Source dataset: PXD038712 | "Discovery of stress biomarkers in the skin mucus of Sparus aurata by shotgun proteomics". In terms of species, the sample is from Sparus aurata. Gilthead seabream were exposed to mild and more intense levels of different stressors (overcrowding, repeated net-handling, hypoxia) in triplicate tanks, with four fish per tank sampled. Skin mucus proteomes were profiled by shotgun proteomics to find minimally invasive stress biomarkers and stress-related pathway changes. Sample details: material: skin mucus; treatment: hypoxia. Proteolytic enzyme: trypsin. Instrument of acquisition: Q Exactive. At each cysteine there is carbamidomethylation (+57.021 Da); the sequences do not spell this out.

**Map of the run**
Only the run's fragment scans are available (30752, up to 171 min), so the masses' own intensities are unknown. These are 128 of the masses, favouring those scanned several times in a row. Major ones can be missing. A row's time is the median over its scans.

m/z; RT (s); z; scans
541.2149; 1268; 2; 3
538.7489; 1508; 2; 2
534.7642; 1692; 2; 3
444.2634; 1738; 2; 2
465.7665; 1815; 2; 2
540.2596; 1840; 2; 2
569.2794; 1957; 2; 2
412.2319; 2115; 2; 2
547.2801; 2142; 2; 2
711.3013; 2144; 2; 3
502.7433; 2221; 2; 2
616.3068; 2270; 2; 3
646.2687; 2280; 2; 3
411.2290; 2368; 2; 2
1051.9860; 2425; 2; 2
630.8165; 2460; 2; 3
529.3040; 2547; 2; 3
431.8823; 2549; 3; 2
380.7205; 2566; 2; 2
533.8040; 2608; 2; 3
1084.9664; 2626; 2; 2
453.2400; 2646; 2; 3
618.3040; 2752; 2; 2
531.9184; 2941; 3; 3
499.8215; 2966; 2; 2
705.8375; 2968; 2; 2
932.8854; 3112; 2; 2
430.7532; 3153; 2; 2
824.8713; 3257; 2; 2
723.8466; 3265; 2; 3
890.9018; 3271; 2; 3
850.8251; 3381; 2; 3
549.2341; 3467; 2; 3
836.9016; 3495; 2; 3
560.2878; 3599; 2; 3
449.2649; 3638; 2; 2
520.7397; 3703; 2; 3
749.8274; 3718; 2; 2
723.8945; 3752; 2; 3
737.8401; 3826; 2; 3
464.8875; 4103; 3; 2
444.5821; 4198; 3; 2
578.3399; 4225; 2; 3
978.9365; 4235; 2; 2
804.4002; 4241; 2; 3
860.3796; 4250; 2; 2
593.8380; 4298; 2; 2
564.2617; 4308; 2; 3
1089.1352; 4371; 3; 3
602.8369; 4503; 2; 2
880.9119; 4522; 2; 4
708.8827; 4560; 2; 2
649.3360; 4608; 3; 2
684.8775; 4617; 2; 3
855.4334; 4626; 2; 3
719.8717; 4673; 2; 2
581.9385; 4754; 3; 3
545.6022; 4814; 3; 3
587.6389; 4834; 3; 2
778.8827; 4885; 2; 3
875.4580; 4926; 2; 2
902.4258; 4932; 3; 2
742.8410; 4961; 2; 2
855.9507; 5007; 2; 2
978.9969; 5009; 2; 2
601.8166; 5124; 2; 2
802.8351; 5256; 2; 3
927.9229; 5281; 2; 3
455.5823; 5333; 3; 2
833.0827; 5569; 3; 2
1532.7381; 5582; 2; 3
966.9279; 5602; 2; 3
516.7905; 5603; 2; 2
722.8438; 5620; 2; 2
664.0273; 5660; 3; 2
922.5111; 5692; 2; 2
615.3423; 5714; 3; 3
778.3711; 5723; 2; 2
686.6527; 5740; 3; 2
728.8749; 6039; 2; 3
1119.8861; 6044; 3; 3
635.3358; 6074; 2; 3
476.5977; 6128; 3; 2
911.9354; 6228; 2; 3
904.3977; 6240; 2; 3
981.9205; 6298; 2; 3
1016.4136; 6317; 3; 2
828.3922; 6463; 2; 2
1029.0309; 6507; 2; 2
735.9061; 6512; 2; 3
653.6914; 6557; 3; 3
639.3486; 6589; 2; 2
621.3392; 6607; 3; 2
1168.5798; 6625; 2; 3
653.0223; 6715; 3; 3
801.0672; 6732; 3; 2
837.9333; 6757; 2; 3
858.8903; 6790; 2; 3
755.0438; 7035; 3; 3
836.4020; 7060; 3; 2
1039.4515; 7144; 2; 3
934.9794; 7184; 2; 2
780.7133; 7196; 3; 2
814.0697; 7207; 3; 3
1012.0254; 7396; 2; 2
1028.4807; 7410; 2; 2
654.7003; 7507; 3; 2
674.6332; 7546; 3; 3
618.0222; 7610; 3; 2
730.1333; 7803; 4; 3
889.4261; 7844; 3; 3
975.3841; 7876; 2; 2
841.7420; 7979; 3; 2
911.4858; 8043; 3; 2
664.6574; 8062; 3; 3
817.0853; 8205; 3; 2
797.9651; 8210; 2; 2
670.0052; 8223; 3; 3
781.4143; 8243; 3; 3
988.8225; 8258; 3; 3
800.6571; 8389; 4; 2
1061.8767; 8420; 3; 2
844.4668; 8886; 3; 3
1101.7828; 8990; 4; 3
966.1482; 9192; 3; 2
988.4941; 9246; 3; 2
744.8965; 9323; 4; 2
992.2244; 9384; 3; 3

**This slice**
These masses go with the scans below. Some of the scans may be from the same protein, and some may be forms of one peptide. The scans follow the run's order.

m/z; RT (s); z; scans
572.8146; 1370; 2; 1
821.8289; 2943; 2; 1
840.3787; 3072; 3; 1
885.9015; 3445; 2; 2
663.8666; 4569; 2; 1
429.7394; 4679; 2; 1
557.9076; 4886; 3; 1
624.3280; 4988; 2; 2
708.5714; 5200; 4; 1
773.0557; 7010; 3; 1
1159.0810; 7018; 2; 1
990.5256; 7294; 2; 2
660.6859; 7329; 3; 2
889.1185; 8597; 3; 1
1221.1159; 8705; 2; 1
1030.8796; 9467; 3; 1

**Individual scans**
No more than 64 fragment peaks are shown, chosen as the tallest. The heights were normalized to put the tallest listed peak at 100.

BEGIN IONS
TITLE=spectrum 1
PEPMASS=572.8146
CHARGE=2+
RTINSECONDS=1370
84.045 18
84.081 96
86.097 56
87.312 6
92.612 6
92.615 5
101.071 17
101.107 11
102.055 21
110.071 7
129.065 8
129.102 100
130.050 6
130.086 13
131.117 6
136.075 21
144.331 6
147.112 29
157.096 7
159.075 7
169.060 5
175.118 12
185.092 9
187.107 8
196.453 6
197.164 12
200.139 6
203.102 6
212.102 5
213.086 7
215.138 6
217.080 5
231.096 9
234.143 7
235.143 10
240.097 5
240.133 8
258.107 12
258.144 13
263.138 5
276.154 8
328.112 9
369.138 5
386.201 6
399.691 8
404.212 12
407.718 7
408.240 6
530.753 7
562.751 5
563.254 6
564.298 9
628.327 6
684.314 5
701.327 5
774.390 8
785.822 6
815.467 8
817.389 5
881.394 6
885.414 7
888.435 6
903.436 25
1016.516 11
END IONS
Best candidate: KIEQEIQEK (99%)
Source protein: Leucine--tRNA ligase, cytoplasmic (LARS1, A0A671UWT6)
Fragment assignments: y1-H2O+ at 129.10, immonium K-NH3 at 84.08, immonium L/I at 86.10, y1+ at 147.11, y7+ at 903.44, immonium E at 102.06, immonium E-H2O at 84.05, immonium Q at 101.07, y1-NH3+ at 130.09, y2-H2O+ at 258.14, y3+ at 404.21, a1+ at 101.11, y8+ at 1016.52, parent-NH3++ at 564.30, y2+ at 276.15, y6+ at 774.39, y3-H2O+ at 386.20, b5+ at 628.33

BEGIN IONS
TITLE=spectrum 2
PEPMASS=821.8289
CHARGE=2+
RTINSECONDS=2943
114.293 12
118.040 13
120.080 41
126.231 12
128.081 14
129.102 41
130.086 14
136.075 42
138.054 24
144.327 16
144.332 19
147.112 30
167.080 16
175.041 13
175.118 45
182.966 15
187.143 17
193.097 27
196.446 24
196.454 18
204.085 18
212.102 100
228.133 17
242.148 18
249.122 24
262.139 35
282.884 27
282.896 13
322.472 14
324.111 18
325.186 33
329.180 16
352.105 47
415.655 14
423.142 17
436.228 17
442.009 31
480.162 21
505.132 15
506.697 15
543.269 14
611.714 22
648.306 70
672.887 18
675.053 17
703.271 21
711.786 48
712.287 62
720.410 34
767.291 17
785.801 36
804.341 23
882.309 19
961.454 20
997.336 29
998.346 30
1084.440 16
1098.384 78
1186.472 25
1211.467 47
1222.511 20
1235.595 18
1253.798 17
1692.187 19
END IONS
Best candidate: GYPNLTDDECSEDK (99%)
Source protein: Opioid growth factor receptor (A0A671UXD7)
Fragment assignments: y9+ at 1098.38, y12++ iso1 at 712.29, y12++ at 711.79, y10+ at 1211.47, immonium Y at 136.08, y1-H2O+ at 129.10, y2+ at 262.14, internal PNL at 325.19, y8+ iso1 at 998.35, y1+ at 147.11, y8+ at 997.34, a2+ at 193.10, y12-NH3++ at 703.27, y7+ at 882.31, y6+ at 767.29, internal NLT at 329.18, y1-NH3+ at 130.09

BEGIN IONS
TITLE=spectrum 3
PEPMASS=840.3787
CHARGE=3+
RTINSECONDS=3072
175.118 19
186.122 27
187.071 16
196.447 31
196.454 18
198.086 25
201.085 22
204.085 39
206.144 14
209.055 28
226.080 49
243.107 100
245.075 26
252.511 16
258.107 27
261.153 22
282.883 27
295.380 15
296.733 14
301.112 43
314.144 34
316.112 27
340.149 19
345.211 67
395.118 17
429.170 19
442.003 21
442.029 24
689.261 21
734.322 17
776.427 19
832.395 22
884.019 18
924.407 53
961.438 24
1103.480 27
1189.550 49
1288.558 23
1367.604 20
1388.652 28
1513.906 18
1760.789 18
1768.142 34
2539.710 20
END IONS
Best candidate: NQADEISDGAEAQEVEDDEKPTK isolated at M+1 (90%)
Source protein: Ribosomal RNA processing protein 1 homolog B-like (LOC115588430, A0A671XTA2)
Fragment assignments: b2+ at 243.11, y3+ at 345.21, y17++ at 924.41, y10+ at 1189.55, b2-NH3+ at 226.08, b3+ at 314.14, y12+ at 1388.65, internal GAE at 258.11, internal ADE at 316.11, y8+ at 961.44, y7+ at 832.40, b4+ at 429.17

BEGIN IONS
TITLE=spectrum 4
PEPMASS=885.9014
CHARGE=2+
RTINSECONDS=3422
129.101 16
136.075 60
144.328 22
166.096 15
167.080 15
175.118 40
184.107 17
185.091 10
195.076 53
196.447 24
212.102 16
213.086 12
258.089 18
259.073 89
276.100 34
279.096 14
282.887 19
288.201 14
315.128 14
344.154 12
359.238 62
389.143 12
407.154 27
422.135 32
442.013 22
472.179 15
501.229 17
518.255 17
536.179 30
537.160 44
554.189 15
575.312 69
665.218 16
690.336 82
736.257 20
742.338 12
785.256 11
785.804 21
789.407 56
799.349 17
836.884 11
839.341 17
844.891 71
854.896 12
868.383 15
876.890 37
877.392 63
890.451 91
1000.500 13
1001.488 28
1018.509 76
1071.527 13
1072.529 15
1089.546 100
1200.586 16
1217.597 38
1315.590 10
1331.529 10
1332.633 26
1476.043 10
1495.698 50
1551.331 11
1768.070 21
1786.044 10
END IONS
Best candidate: QM[Oxidation]YDQAQTVDTDALR (99%)
Source protein: Apolipoprotein A-I (apoa1, O42175)
Fragment assignments: y10+ at 1089.55, y8+ at 890.45, b2-NH3+ at 259.07, y6+ at 690.34, y9+ at 1018.51, y5+ at 575.31, parent-H2O++ iso1 at 877.39, y3+ at 359.24, immonium Y at 136.08, y7+ at 789.41, y13+ at 1495.70, b4-NH3+ at 537.16, y1+ at 175.12, y11+ at 1217.60, parent-H2O++ at 876.89, b2+ at 276.10, b3-NH3+ at 422.14, b4-H2O+ at 536.18, y9-NH3+ at 1001.49, internal YDQ at 407.15, y12+ at 1332.63, b6-NH3+ at 736.26, b2-H2O+ at 258.09, y11-NH3+ at 1200.59, b2-CH4SO+ at 212.10, b5-NH3+ at 665.22, b4+ at 554.19, y10-NH3+ at 1072.53, internal YD at 279.10, internal DQA at 315.13, y2+ at 288.20, y9-H2O+ at 1000.50, y10-H2O+ at 1071.53

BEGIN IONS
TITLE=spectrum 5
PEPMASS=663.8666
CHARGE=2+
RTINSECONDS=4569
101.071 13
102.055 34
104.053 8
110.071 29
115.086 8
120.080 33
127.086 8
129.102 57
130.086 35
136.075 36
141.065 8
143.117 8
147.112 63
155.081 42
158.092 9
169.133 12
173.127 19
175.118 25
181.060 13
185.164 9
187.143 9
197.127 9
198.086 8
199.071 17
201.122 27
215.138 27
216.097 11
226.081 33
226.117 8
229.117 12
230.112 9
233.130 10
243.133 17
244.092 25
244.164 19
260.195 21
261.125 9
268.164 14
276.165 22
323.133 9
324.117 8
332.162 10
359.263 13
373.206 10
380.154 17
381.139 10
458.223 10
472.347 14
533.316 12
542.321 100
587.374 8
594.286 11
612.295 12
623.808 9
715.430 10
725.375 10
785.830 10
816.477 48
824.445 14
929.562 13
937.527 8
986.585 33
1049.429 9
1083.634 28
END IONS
Best candidate: ENPGLTQDIVIK (99%)
Source protein: Programmed cell death 10a (PDCD10, A0A671Y9F4)
Fragment assignments: y10++ at 542.32, y1+ at 147.11, y1-H2O+ at 129.10, y7+ at 816.48, internal PG at 155.08, y1-NH3+ at 130.09, a1+ at 102.06, y9+ at 986.59, b2-H2O+ at 226.08, y10+ at 1083.63, internal DI-CO at 201.12, internal LT at 215.14, b2+ at 244.09, y2+ at 260.20, b4-H2O+ at 380.15, internal PGL at 268.16, y4+ at 472.35, y8+ at 929.56, y3+ at 359.26, immonium Q at 101.07, b6+ at 612.30, internal DI at 229.12, y10-H2O++ at 533.32, a2+ at 216.10, b6-H2O+ at 594.29, y6+ at 715.43, internal LTQD at 458.22, b4-NH3+ at 381.14, b3-H2O+ at 323.13, internal LT-CO at 187.14, internal LT-H2O at 197.13, internal TQ at 230.11, b3-NH3+ at 324.12, y5+ at 587.37, internal PG-CO at 127.09

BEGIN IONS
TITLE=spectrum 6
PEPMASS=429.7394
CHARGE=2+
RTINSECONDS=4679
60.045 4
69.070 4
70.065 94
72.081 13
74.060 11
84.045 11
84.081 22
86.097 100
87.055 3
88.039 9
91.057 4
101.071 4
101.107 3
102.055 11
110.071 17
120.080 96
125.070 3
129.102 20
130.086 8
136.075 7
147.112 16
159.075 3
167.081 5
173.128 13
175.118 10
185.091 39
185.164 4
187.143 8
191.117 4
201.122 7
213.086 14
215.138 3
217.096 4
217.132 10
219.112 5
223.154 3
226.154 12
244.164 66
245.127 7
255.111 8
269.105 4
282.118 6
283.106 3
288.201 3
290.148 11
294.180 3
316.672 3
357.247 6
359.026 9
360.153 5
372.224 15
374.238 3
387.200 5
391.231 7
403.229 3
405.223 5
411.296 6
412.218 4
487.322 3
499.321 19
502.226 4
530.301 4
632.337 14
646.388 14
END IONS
Best candidate: DPFAALPK (99%)
Source protein: Eukaryotic translation elongation factor 1 gamma (EEF1G, A0A671VRJ6)
Fragment assignments: immonium L/I at 86.10, immonium F at 120.08, immonium P at 70.07, y2+ at 244.16, a2+ at 185.09, immonium K-NH3 at 84.08, y1-H2O+ at 129.10, y5+ at 499.32, y1+ at 147.11, y7++ at 372.22, b2+ at 213.09, y6+ at 646.39, y2-H2O+ at 226.15, internal FAA at 290.15, internal PF-CO at 217.13, a1+ at 88.04, y1-NH3+ at 130.09, internal PF at 245.13, y3+ at 357.25, internal PFAA at 387.20, b3+ at 360.15, internal FA at 219.11, b5+ at 502.23, internal FA-CO at 191.12, internal FAAL at 403.23, immonium K at 101.11

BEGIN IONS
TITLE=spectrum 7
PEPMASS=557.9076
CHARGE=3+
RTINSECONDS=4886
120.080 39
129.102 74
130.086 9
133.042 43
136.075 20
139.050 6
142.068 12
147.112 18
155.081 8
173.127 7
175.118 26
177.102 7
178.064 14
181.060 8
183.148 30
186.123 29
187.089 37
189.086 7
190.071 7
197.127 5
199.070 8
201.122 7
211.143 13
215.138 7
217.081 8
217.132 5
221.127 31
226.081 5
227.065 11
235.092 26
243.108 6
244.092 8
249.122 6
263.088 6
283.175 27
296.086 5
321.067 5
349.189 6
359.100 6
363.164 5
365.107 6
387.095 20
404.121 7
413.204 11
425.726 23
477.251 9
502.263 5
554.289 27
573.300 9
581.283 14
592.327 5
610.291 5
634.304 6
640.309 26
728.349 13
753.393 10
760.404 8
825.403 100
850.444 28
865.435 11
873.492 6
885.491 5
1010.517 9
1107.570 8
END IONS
Best candidate: EDCCPGKPFCVFR (99%)
Source protein: Leucine--tRNA ligase, cytoplasmic (LARS1, A0A671UWT6)
Fragment assignments: y6+ at 825.40, immonium C(cam) at 133.04, immonium F at 120.08, y9++ at 554.29, internal PGK at 283.18, y1+ at 175.12, b3-H2O+ at 387.10, y4+ at 581.28, y5+ at 728.35, b2-H2O+ at 227.07, y6++ at 413.20, y7++ at 477.25, y8+ at 1010.52, a2+ at 217.08, y9+ at 1107.57, y10++ at 634.30
Likely interfering peptide: MMPIYQAMK (2+, m/z 556.77): y1+ at 147.11, b2+ at 263.09, y3+ at 349.19, y5+ at 640.31, y6+ at 753.39, y7+ at 850.44

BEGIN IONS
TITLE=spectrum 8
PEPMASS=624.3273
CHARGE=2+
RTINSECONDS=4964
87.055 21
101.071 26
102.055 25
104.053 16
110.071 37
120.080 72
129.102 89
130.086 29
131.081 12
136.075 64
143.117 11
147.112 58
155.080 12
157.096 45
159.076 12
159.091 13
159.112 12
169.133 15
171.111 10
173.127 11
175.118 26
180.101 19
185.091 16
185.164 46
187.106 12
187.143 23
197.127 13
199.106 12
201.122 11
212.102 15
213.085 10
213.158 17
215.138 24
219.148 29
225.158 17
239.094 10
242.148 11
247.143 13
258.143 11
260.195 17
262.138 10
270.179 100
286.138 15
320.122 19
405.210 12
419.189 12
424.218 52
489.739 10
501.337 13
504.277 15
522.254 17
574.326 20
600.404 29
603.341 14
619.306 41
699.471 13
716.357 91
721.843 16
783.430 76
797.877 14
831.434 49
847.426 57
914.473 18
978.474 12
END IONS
Best candidate: GVLMPM[Oxidation]VETVR (95%)
Source protein: a variant or close relative of Apolipoprotein A-I (apoa1, O42175)
Fragment assignments: b3+ at 270.18, a2+ at 129.10, y7-CH4SO+ at 783.43, y7+ at 847.43, y7++ at 424.22, b2+ at 157.10, y1+ at 175.12, immonium E at 102.06, y8-CH4SO+ at 914.47, immonium M at 104.05, y4+ at 504.28, y5+ at 603.34, y8+ at 978.47, y8++ at 489.74

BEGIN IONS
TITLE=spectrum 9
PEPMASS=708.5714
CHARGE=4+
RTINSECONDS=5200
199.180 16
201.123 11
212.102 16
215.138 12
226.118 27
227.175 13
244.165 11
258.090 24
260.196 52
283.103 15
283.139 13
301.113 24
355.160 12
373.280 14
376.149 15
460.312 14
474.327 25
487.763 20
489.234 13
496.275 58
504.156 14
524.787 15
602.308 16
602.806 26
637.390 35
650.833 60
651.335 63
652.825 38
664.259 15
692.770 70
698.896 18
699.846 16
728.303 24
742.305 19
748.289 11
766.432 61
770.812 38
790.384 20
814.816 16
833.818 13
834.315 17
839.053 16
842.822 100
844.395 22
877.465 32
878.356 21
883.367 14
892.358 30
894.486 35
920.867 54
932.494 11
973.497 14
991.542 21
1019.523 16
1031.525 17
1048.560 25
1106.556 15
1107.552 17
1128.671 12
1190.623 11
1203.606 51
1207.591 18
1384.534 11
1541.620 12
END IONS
Best candidate: DGQPCMDHDRQTGEGVGPQEYTLIK (90%)
Source protein: Leucine--tRNA ligase, cytoplasmic (LARS1, A0A671UWT6)
Fragment assignments: b15++ at 842.82, y6+ at 766.43, y8++ at 496.28, b17++ at 920.87, y2+ at 260.20, y5+ at 637.39, y7+ at 894.49, y7-NH3+ at 877.47, b16++ at 892.36, internal QP at 226.12, y4+ at 474.33, y9+ at 1048.56, b3+ at 301.11, internal PC at 258.09, y22+++ at 844.40, y8+ at 991.54, y8-NH3++ at 487.76, b15-NH3++ at 834.32, internal LI-CO at 199.18, b3-H2O+ at 283.10, y9++ at 524.79, y3+ at 373.28, internal PCMD at 504.16, internal LI at 227.18, internal GQP at 283.14, b15-H2O++ at 833.82, internal TL at 215.14, internal PQE at 355.16

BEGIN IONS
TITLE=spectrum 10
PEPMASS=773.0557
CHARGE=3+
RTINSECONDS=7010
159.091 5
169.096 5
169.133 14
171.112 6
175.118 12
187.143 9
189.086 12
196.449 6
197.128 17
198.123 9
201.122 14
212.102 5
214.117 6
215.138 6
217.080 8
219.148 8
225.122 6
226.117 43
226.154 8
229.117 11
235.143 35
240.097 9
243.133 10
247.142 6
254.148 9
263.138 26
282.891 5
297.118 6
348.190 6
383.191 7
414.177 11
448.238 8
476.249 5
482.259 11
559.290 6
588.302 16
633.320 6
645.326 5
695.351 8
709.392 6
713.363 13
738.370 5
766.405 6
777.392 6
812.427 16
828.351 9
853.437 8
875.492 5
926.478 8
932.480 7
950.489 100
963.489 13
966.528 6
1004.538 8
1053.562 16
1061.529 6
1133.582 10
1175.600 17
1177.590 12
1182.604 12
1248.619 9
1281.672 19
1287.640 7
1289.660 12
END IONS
Best candidate: SEPGVCVSLVNPQPSNGLFSTK (90%)
Source protein: Leucine--tRNA ligase, cytoplasmic (LARS1, A0A671UWT6)
Fragment assignments: y9+ at 950.49, y11+ at 1175.60, y11++ at 588.30, a2+ at 189.09, internal PGVC at 414.18, y4+ at 482.26, internal PGV at 254.15, b2+ at 217.08, y8+ at 853.44, y9-H2O+ at 932.48, internal EPGV at 383.19, y7+ at 766.41, y10-NH3+ at 1061.53, internal LFS at 348.19, y3-H2O++ at 159.09, y12++ at 645.33

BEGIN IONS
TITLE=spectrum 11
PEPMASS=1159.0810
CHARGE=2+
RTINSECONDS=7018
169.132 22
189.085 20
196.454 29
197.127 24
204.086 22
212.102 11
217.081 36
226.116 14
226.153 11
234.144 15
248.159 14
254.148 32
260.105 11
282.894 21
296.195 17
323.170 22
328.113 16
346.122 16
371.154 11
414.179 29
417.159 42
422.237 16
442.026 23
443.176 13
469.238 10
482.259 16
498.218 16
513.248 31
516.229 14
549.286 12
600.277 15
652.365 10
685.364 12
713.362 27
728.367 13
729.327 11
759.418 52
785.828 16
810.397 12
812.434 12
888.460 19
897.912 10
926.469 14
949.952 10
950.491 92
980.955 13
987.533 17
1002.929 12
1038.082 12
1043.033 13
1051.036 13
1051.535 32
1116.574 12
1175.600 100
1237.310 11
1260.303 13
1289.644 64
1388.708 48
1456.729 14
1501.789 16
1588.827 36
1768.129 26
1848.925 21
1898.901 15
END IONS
The same neutral mass as scan 10, at another charge and at about the same time. The peaks in common include that scan's b2+, y4+, y9+ and y11+.
Best candidate: SEPGVCVSLVNPQPSNGLFSTK (99%)
Source protein: Leucine--tRNA ligase, cytoplasmic (LARS1, A0A671UWT6)
Fragment assignments: y11+ at 1175.60, y9+ at 950.49, y12+ at 1289.64, y13+ at 1388.71, b2+ at 217.08, y15+ at 1588.83, internal PGV at 254.15, internal PGVCV at 513.25, internal PGVC at 414.18, internal PQP at 323.17, a2+ at 189.09, y4+ at 482.26, y14+ at 1501.79, internal PGVCVS at 600.28, y2+ at 248.16, y20++ at 1051.04, b7+ at 729.33, b4+ at 371.15, internal PSNGL at 469.24, y6+ at 652.37

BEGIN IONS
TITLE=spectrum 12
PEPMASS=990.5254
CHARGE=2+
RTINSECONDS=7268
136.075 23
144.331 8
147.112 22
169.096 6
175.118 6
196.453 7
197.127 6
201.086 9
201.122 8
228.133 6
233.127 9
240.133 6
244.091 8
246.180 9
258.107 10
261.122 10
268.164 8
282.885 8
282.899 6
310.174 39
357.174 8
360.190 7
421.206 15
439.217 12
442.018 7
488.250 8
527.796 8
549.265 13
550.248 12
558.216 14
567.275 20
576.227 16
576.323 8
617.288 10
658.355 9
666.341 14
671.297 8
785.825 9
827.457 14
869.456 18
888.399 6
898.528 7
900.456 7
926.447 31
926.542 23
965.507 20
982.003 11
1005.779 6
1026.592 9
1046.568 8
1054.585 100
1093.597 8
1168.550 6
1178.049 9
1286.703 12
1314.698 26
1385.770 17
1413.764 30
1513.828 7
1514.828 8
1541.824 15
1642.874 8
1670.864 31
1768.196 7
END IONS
Best candidate: LESLREVVQPYVQEYK (99%)
Source protein: Apolipoprotein A-I (apoa1, O42175)
Fragment assignments: b9+ at 1054.59, y2+ at 310.17, b14+ at 1670.86, b12+ at 1413.76, b11+ at 1314.70, immonium Y at 136.08, y1+ at 147.11, y4+ at 567.28, y14++ at 869.46, a12+ at 1385.77, y3-H2O+ at 421.21, b13+ at 1541.82, y5+ at 666.34, b7+ at 827.46, y4-H2O+ at 549.27, y4-NH3+ at 550.25, y3+ at 439.22, a11+ at 1286.70, parent-NH3++ at 982.00, internal PYVQE at 617.29, internal QE at 258.11, internal PY at 261.12, a9+ at 1026.59, internal PY-CO at 233.13, b10++ at 576.32, internal VQPY at 488.25, internal VQE at 357.17, b9++ at 527.80, a13+ iso1 at 1514.83, a14+ at 1642.87, internal SL at 201.12, a13+ at 1513.83, internal PYV at 360.19, internal VQ at 228.13

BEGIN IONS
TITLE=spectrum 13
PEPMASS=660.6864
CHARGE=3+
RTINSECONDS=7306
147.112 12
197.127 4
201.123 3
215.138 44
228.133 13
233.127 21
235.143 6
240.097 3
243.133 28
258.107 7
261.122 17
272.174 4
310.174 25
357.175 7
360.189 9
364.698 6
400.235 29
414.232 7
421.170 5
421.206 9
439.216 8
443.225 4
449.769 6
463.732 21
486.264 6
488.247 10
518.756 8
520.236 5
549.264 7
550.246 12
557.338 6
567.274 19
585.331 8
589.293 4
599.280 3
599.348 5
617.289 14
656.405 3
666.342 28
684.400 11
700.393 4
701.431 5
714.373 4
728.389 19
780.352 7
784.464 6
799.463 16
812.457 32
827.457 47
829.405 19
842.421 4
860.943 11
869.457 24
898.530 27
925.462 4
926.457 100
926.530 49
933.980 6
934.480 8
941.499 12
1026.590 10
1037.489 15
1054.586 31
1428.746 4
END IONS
The same neutral mass as scan 12, at another charge. Shared peaks include scan 12's b7+, b9+, y1+, y2+, y3+, y4+, y5+ and y14++.
Best candidate: LESLREVVQPYVQEYK (98%)
Source protein: Apolipoprotein A-I (apoa1, O42175)
Fragment assignments: y7+ at 926.46, b8+ at 926.53, b7+ at 827.46, a2+ at 215.14, b9+ at 1054.59, b2+ at 243.13, y5+ at 666.34, a8+ at 898.53, y2+ at 310.17, y14++ at 869.46, y7++ at 463.73, internal PY-CO at 233.13, y6+ at 829.41, b6+ at 728.39, y4+ at 567.27, internal PY at 261.12, a7+ at 799.46, y8-NH3+ at 1037.49, internal PYVQE at 617.29, internal VQ at 228.13, y4-NH3+ at 550.25, y1+ at 147.11, y14-NH3++ at 860.94, internal VQPY at 488.25, a9+ at 1026.59, internal PYV at 360.19, y3-H2O+ at 421.21, y3+ at 439.22, y8-H2O++ at 518.76, y15++ iso1 at 934.48, internal QE at 258.11, internal PYVQEY at 780.35, b7++ at 414.23, internal VQE at 357.18, y4-H2O+ at 549.26, b6++ at 364.70, internal ESLR at 486.26, y15++ at 933.98, b5+ at 599.35, internal QEY at 421.17, internal YVQE at 520.24, y15-NH3++ at 925.46, a6+ at 700.39, internal SL at 201.12, internal QE-H2O at 240.10

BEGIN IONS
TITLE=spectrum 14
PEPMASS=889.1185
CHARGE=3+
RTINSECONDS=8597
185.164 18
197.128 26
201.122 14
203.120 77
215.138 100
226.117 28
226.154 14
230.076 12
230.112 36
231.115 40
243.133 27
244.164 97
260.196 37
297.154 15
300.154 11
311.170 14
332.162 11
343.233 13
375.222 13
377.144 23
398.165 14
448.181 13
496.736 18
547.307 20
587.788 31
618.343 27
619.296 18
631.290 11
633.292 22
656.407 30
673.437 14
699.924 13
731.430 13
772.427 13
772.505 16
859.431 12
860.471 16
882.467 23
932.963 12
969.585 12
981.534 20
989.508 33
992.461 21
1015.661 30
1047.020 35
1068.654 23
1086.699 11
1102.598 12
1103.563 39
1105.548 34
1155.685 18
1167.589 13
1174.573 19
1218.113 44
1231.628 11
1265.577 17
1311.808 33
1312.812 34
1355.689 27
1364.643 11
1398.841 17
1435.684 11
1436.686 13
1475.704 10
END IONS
Best candidate: MVTQLDLFSRNEELEEIATADLK (99%)
Source protein: Immunoglobulin (CD79A) binding protein 1 (IGBP1C, A0A671VTM0)
Fragment assignments: a2+ at 203.12, y21++ at 1218.11, b2+ at 231.12, y19++ at 1103.56, y2+ at 260.20, y18++ at 1047.02, y9+ at 989.51, y6+ at 618.34, y5+ at 547.31, y8+ at 860.47, y3+ at 375.22, y20++ at 1167.59, y7+ at 731.43, y16++ at 932.96, y15++ at 859.43, y10+ at 1102.60, y11+ at 1231.63, internal ADL at 300.15, b3+ at 332.16

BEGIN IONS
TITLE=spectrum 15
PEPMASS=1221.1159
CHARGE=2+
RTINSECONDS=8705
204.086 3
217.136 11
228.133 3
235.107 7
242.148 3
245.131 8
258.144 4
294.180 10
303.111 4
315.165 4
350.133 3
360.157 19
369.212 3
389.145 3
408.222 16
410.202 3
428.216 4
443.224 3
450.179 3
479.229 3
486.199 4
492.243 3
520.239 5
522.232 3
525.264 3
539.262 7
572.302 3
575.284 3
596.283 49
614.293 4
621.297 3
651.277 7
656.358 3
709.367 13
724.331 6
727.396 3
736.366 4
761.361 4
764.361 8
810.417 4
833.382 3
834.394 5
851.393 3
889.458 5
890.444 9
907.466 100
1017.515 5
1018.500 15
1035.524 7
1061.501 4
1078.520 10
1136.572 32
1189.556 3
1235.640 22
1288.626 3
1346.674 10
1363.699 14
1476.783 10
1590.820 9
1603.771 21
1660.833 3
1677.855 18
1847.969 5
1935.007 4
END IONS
Best candidate: MLDFSGLSNLQVTQPTIGMNFK (99%)
Source protein: Small ribosomal subunit protein eS17 (LOC115579804, A0A671U8A4)
Fragment assignments: y8+ at 907.47, y5+ at 596.28, y10+ at 1136.57, y11+ at 1235.64, b3+ at 360.16, y15+ at 1677.86, y3+ at 408.22, y9-NH3+ at 1018.50, y12+ at 1363.70, y6+ at 709.37, a2+ at 217.14, b10+ at 1078.52, y2+ at 294.18, y12-NH3+ at 1346.67, y13+ at 1476.78, y14+ at 1590.82, y8-NH3+ at 890.44, b7+ at 764.36, b2+ at 245.13, y4+ at 539.26, y9+ at 1035.52, internal FS at 235.11, b6+ at 651.28, y8-H2O+ at 889.46, y17+ at 1847.97, y9-H2O+ at 1017.52, internal GMN at 303.11, a7+ at 736.37, internal PTIGMN at 614.29, y18+ at 1935.01, b10-NH3+ at 1061.50, y7+ at 810.42, internal LSN at 315.17, internal SGL at 258.14, b8-H2O+ at 833.38, b11-NH3+ at 1189.56, internal LQ at 242.15, internal GMNF at 450.18, internal NL at 228.13, y15-NH3+ at 1660.83, internal PTIG at 369.21, internal DFS at 350.13, internal SNLQ at 443.22, y4-NH3+ at 522.23, b12-NH3+ at 1288.63, b8+ at 851.39

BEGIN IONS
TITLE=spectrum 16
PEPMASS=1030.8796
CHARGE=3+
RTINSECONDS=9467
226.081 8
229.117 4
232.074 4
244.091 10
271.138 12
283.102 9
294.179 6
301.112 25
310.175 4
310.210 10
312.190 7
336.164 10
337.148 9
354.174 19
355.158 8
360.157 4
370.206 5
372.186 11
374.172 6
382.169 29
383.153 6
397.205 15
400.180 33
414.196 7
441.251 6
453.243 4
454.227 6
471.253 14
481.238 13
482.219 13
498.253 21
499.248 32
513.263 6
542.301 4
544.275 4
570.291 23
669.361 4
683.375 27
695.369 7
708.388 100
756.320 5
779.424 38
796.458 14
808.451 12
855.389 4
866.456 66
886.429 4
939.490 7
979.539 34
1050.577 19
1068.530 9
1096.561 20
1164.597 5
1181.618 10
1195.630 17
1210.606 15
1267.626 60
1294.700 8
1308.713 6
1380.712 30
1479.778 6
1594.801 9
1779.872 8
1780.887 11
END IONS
Best candidate: ENGVVPVIM[Oxidation]EILGQDVLGCALSAPLTSYK isolated at M+1 (90%)
Source protein: Leucine--tRNA ligase, cytoplasmic (LARS1, A0A671UWT6)
Fragment assignments: y6+ at 708.39, y8+ at 866.46, y12+ at 1267.63, y7+ at 779.42, y9+ at 979.54, b4+ at 400.18, b5+ at 499.25, y13+ at 1380.71, b4-H2O+ at 382.17, b3+ at 301.11, y4+ at 498.25, y10+ at 1050.58, y3+ at 397.21, y11+ at 1210.61, a5+ at 471.25, b5-NH3+ at 482.22, b5-H2O+ at 481.24, b8+ at 808.45, internal NGV at 271.14, y17+ iso1 at 1780.89, a4+ at 372.19, b2+ at 244.09, internal PVI at 310.21, y15+ at 1594.80, b3-H2O+ at 283.10, b2-H2O+ at 226.08, y17+ at 1779.87, b7+ at 695.37, internal LGQD at 414.20, internal PLT at 312.19, internal PLT-H2O at 294.18, y14+ at 1479.78, b4-NH3+ at 383.15, internal NGVV at 370.21, internal CA at 232.07, y2+ at 310.18

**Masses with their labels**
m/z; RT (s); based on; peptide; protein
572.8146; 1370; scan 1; KIEQEIQEK; LARS1
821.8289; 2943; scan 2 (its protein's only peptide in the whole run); GYPNLTDDECSEDK; Opioid growth factor receptor (A0A671UXD7) (rests on one peptide)
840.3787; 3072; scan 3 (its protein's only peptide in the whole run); NQADEISDGAEAQEVEDDEKPTK isolated at M+1; Ribosomal RNA processing protein 1 homolog B-like (A0A671XTA2) (rests on one peptide)
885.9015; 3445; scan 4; QM[Oxidation]YDQAQTVDTDALR; apoa1
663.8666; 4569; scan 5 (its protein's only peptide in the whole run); ENPGLTQDIVIK; PDCD10 (rests on one peptide)
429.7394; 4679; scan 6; DPFAALPK; EEF1G
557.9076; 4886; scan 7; EDCCPGKPFCVFR; LARS1
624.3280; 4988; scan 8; GVLMPM[Oxidation]VETVR; a variant or close relative of apoa1
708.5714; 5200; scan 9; DGQPCMDHDRQTGEGVGPQEYTLIK; LARS1
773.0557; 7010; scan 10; SEPGVCVSLVNPQPSNGLFSTK; LARS1
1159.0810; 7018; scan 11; SEPGVCVSLVNPQPSNGLFSTK; LARS1
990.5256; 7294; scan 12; LESLREVVQPYVQEYK; apoa1
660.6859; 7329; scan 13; LESLREVVQPYVQEYK; apoa1
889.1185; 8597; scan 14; MVTQLDLFSRNEELEEIATADLK; IGBP1C
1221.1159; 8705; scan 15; MLDFSGLSNLQVTQPTIGMNFK; Small ribosomal subunit protein eS17 (A0A671U8A4)
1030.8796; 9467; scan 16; ENGVVPVIM[Oxidation]EILGQDVLGCALSAPLTSYK isolated at M+1; LARS1

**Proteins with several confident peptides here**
- Scans 1, 7, 9, 10, 11 and 16: 5 peptides of Leucine--tRNA ligase, cytoplasmic (LARS1, A0A671UWT6). These scans cover residues 15-23, 247-271, 352-380 and 1060-1094 of its 1186 residues.
- Scans 4, 8, 12 and 13: 3 peptides of Apolipoprotein A-I (apoa1, O42175) or of its close relatives.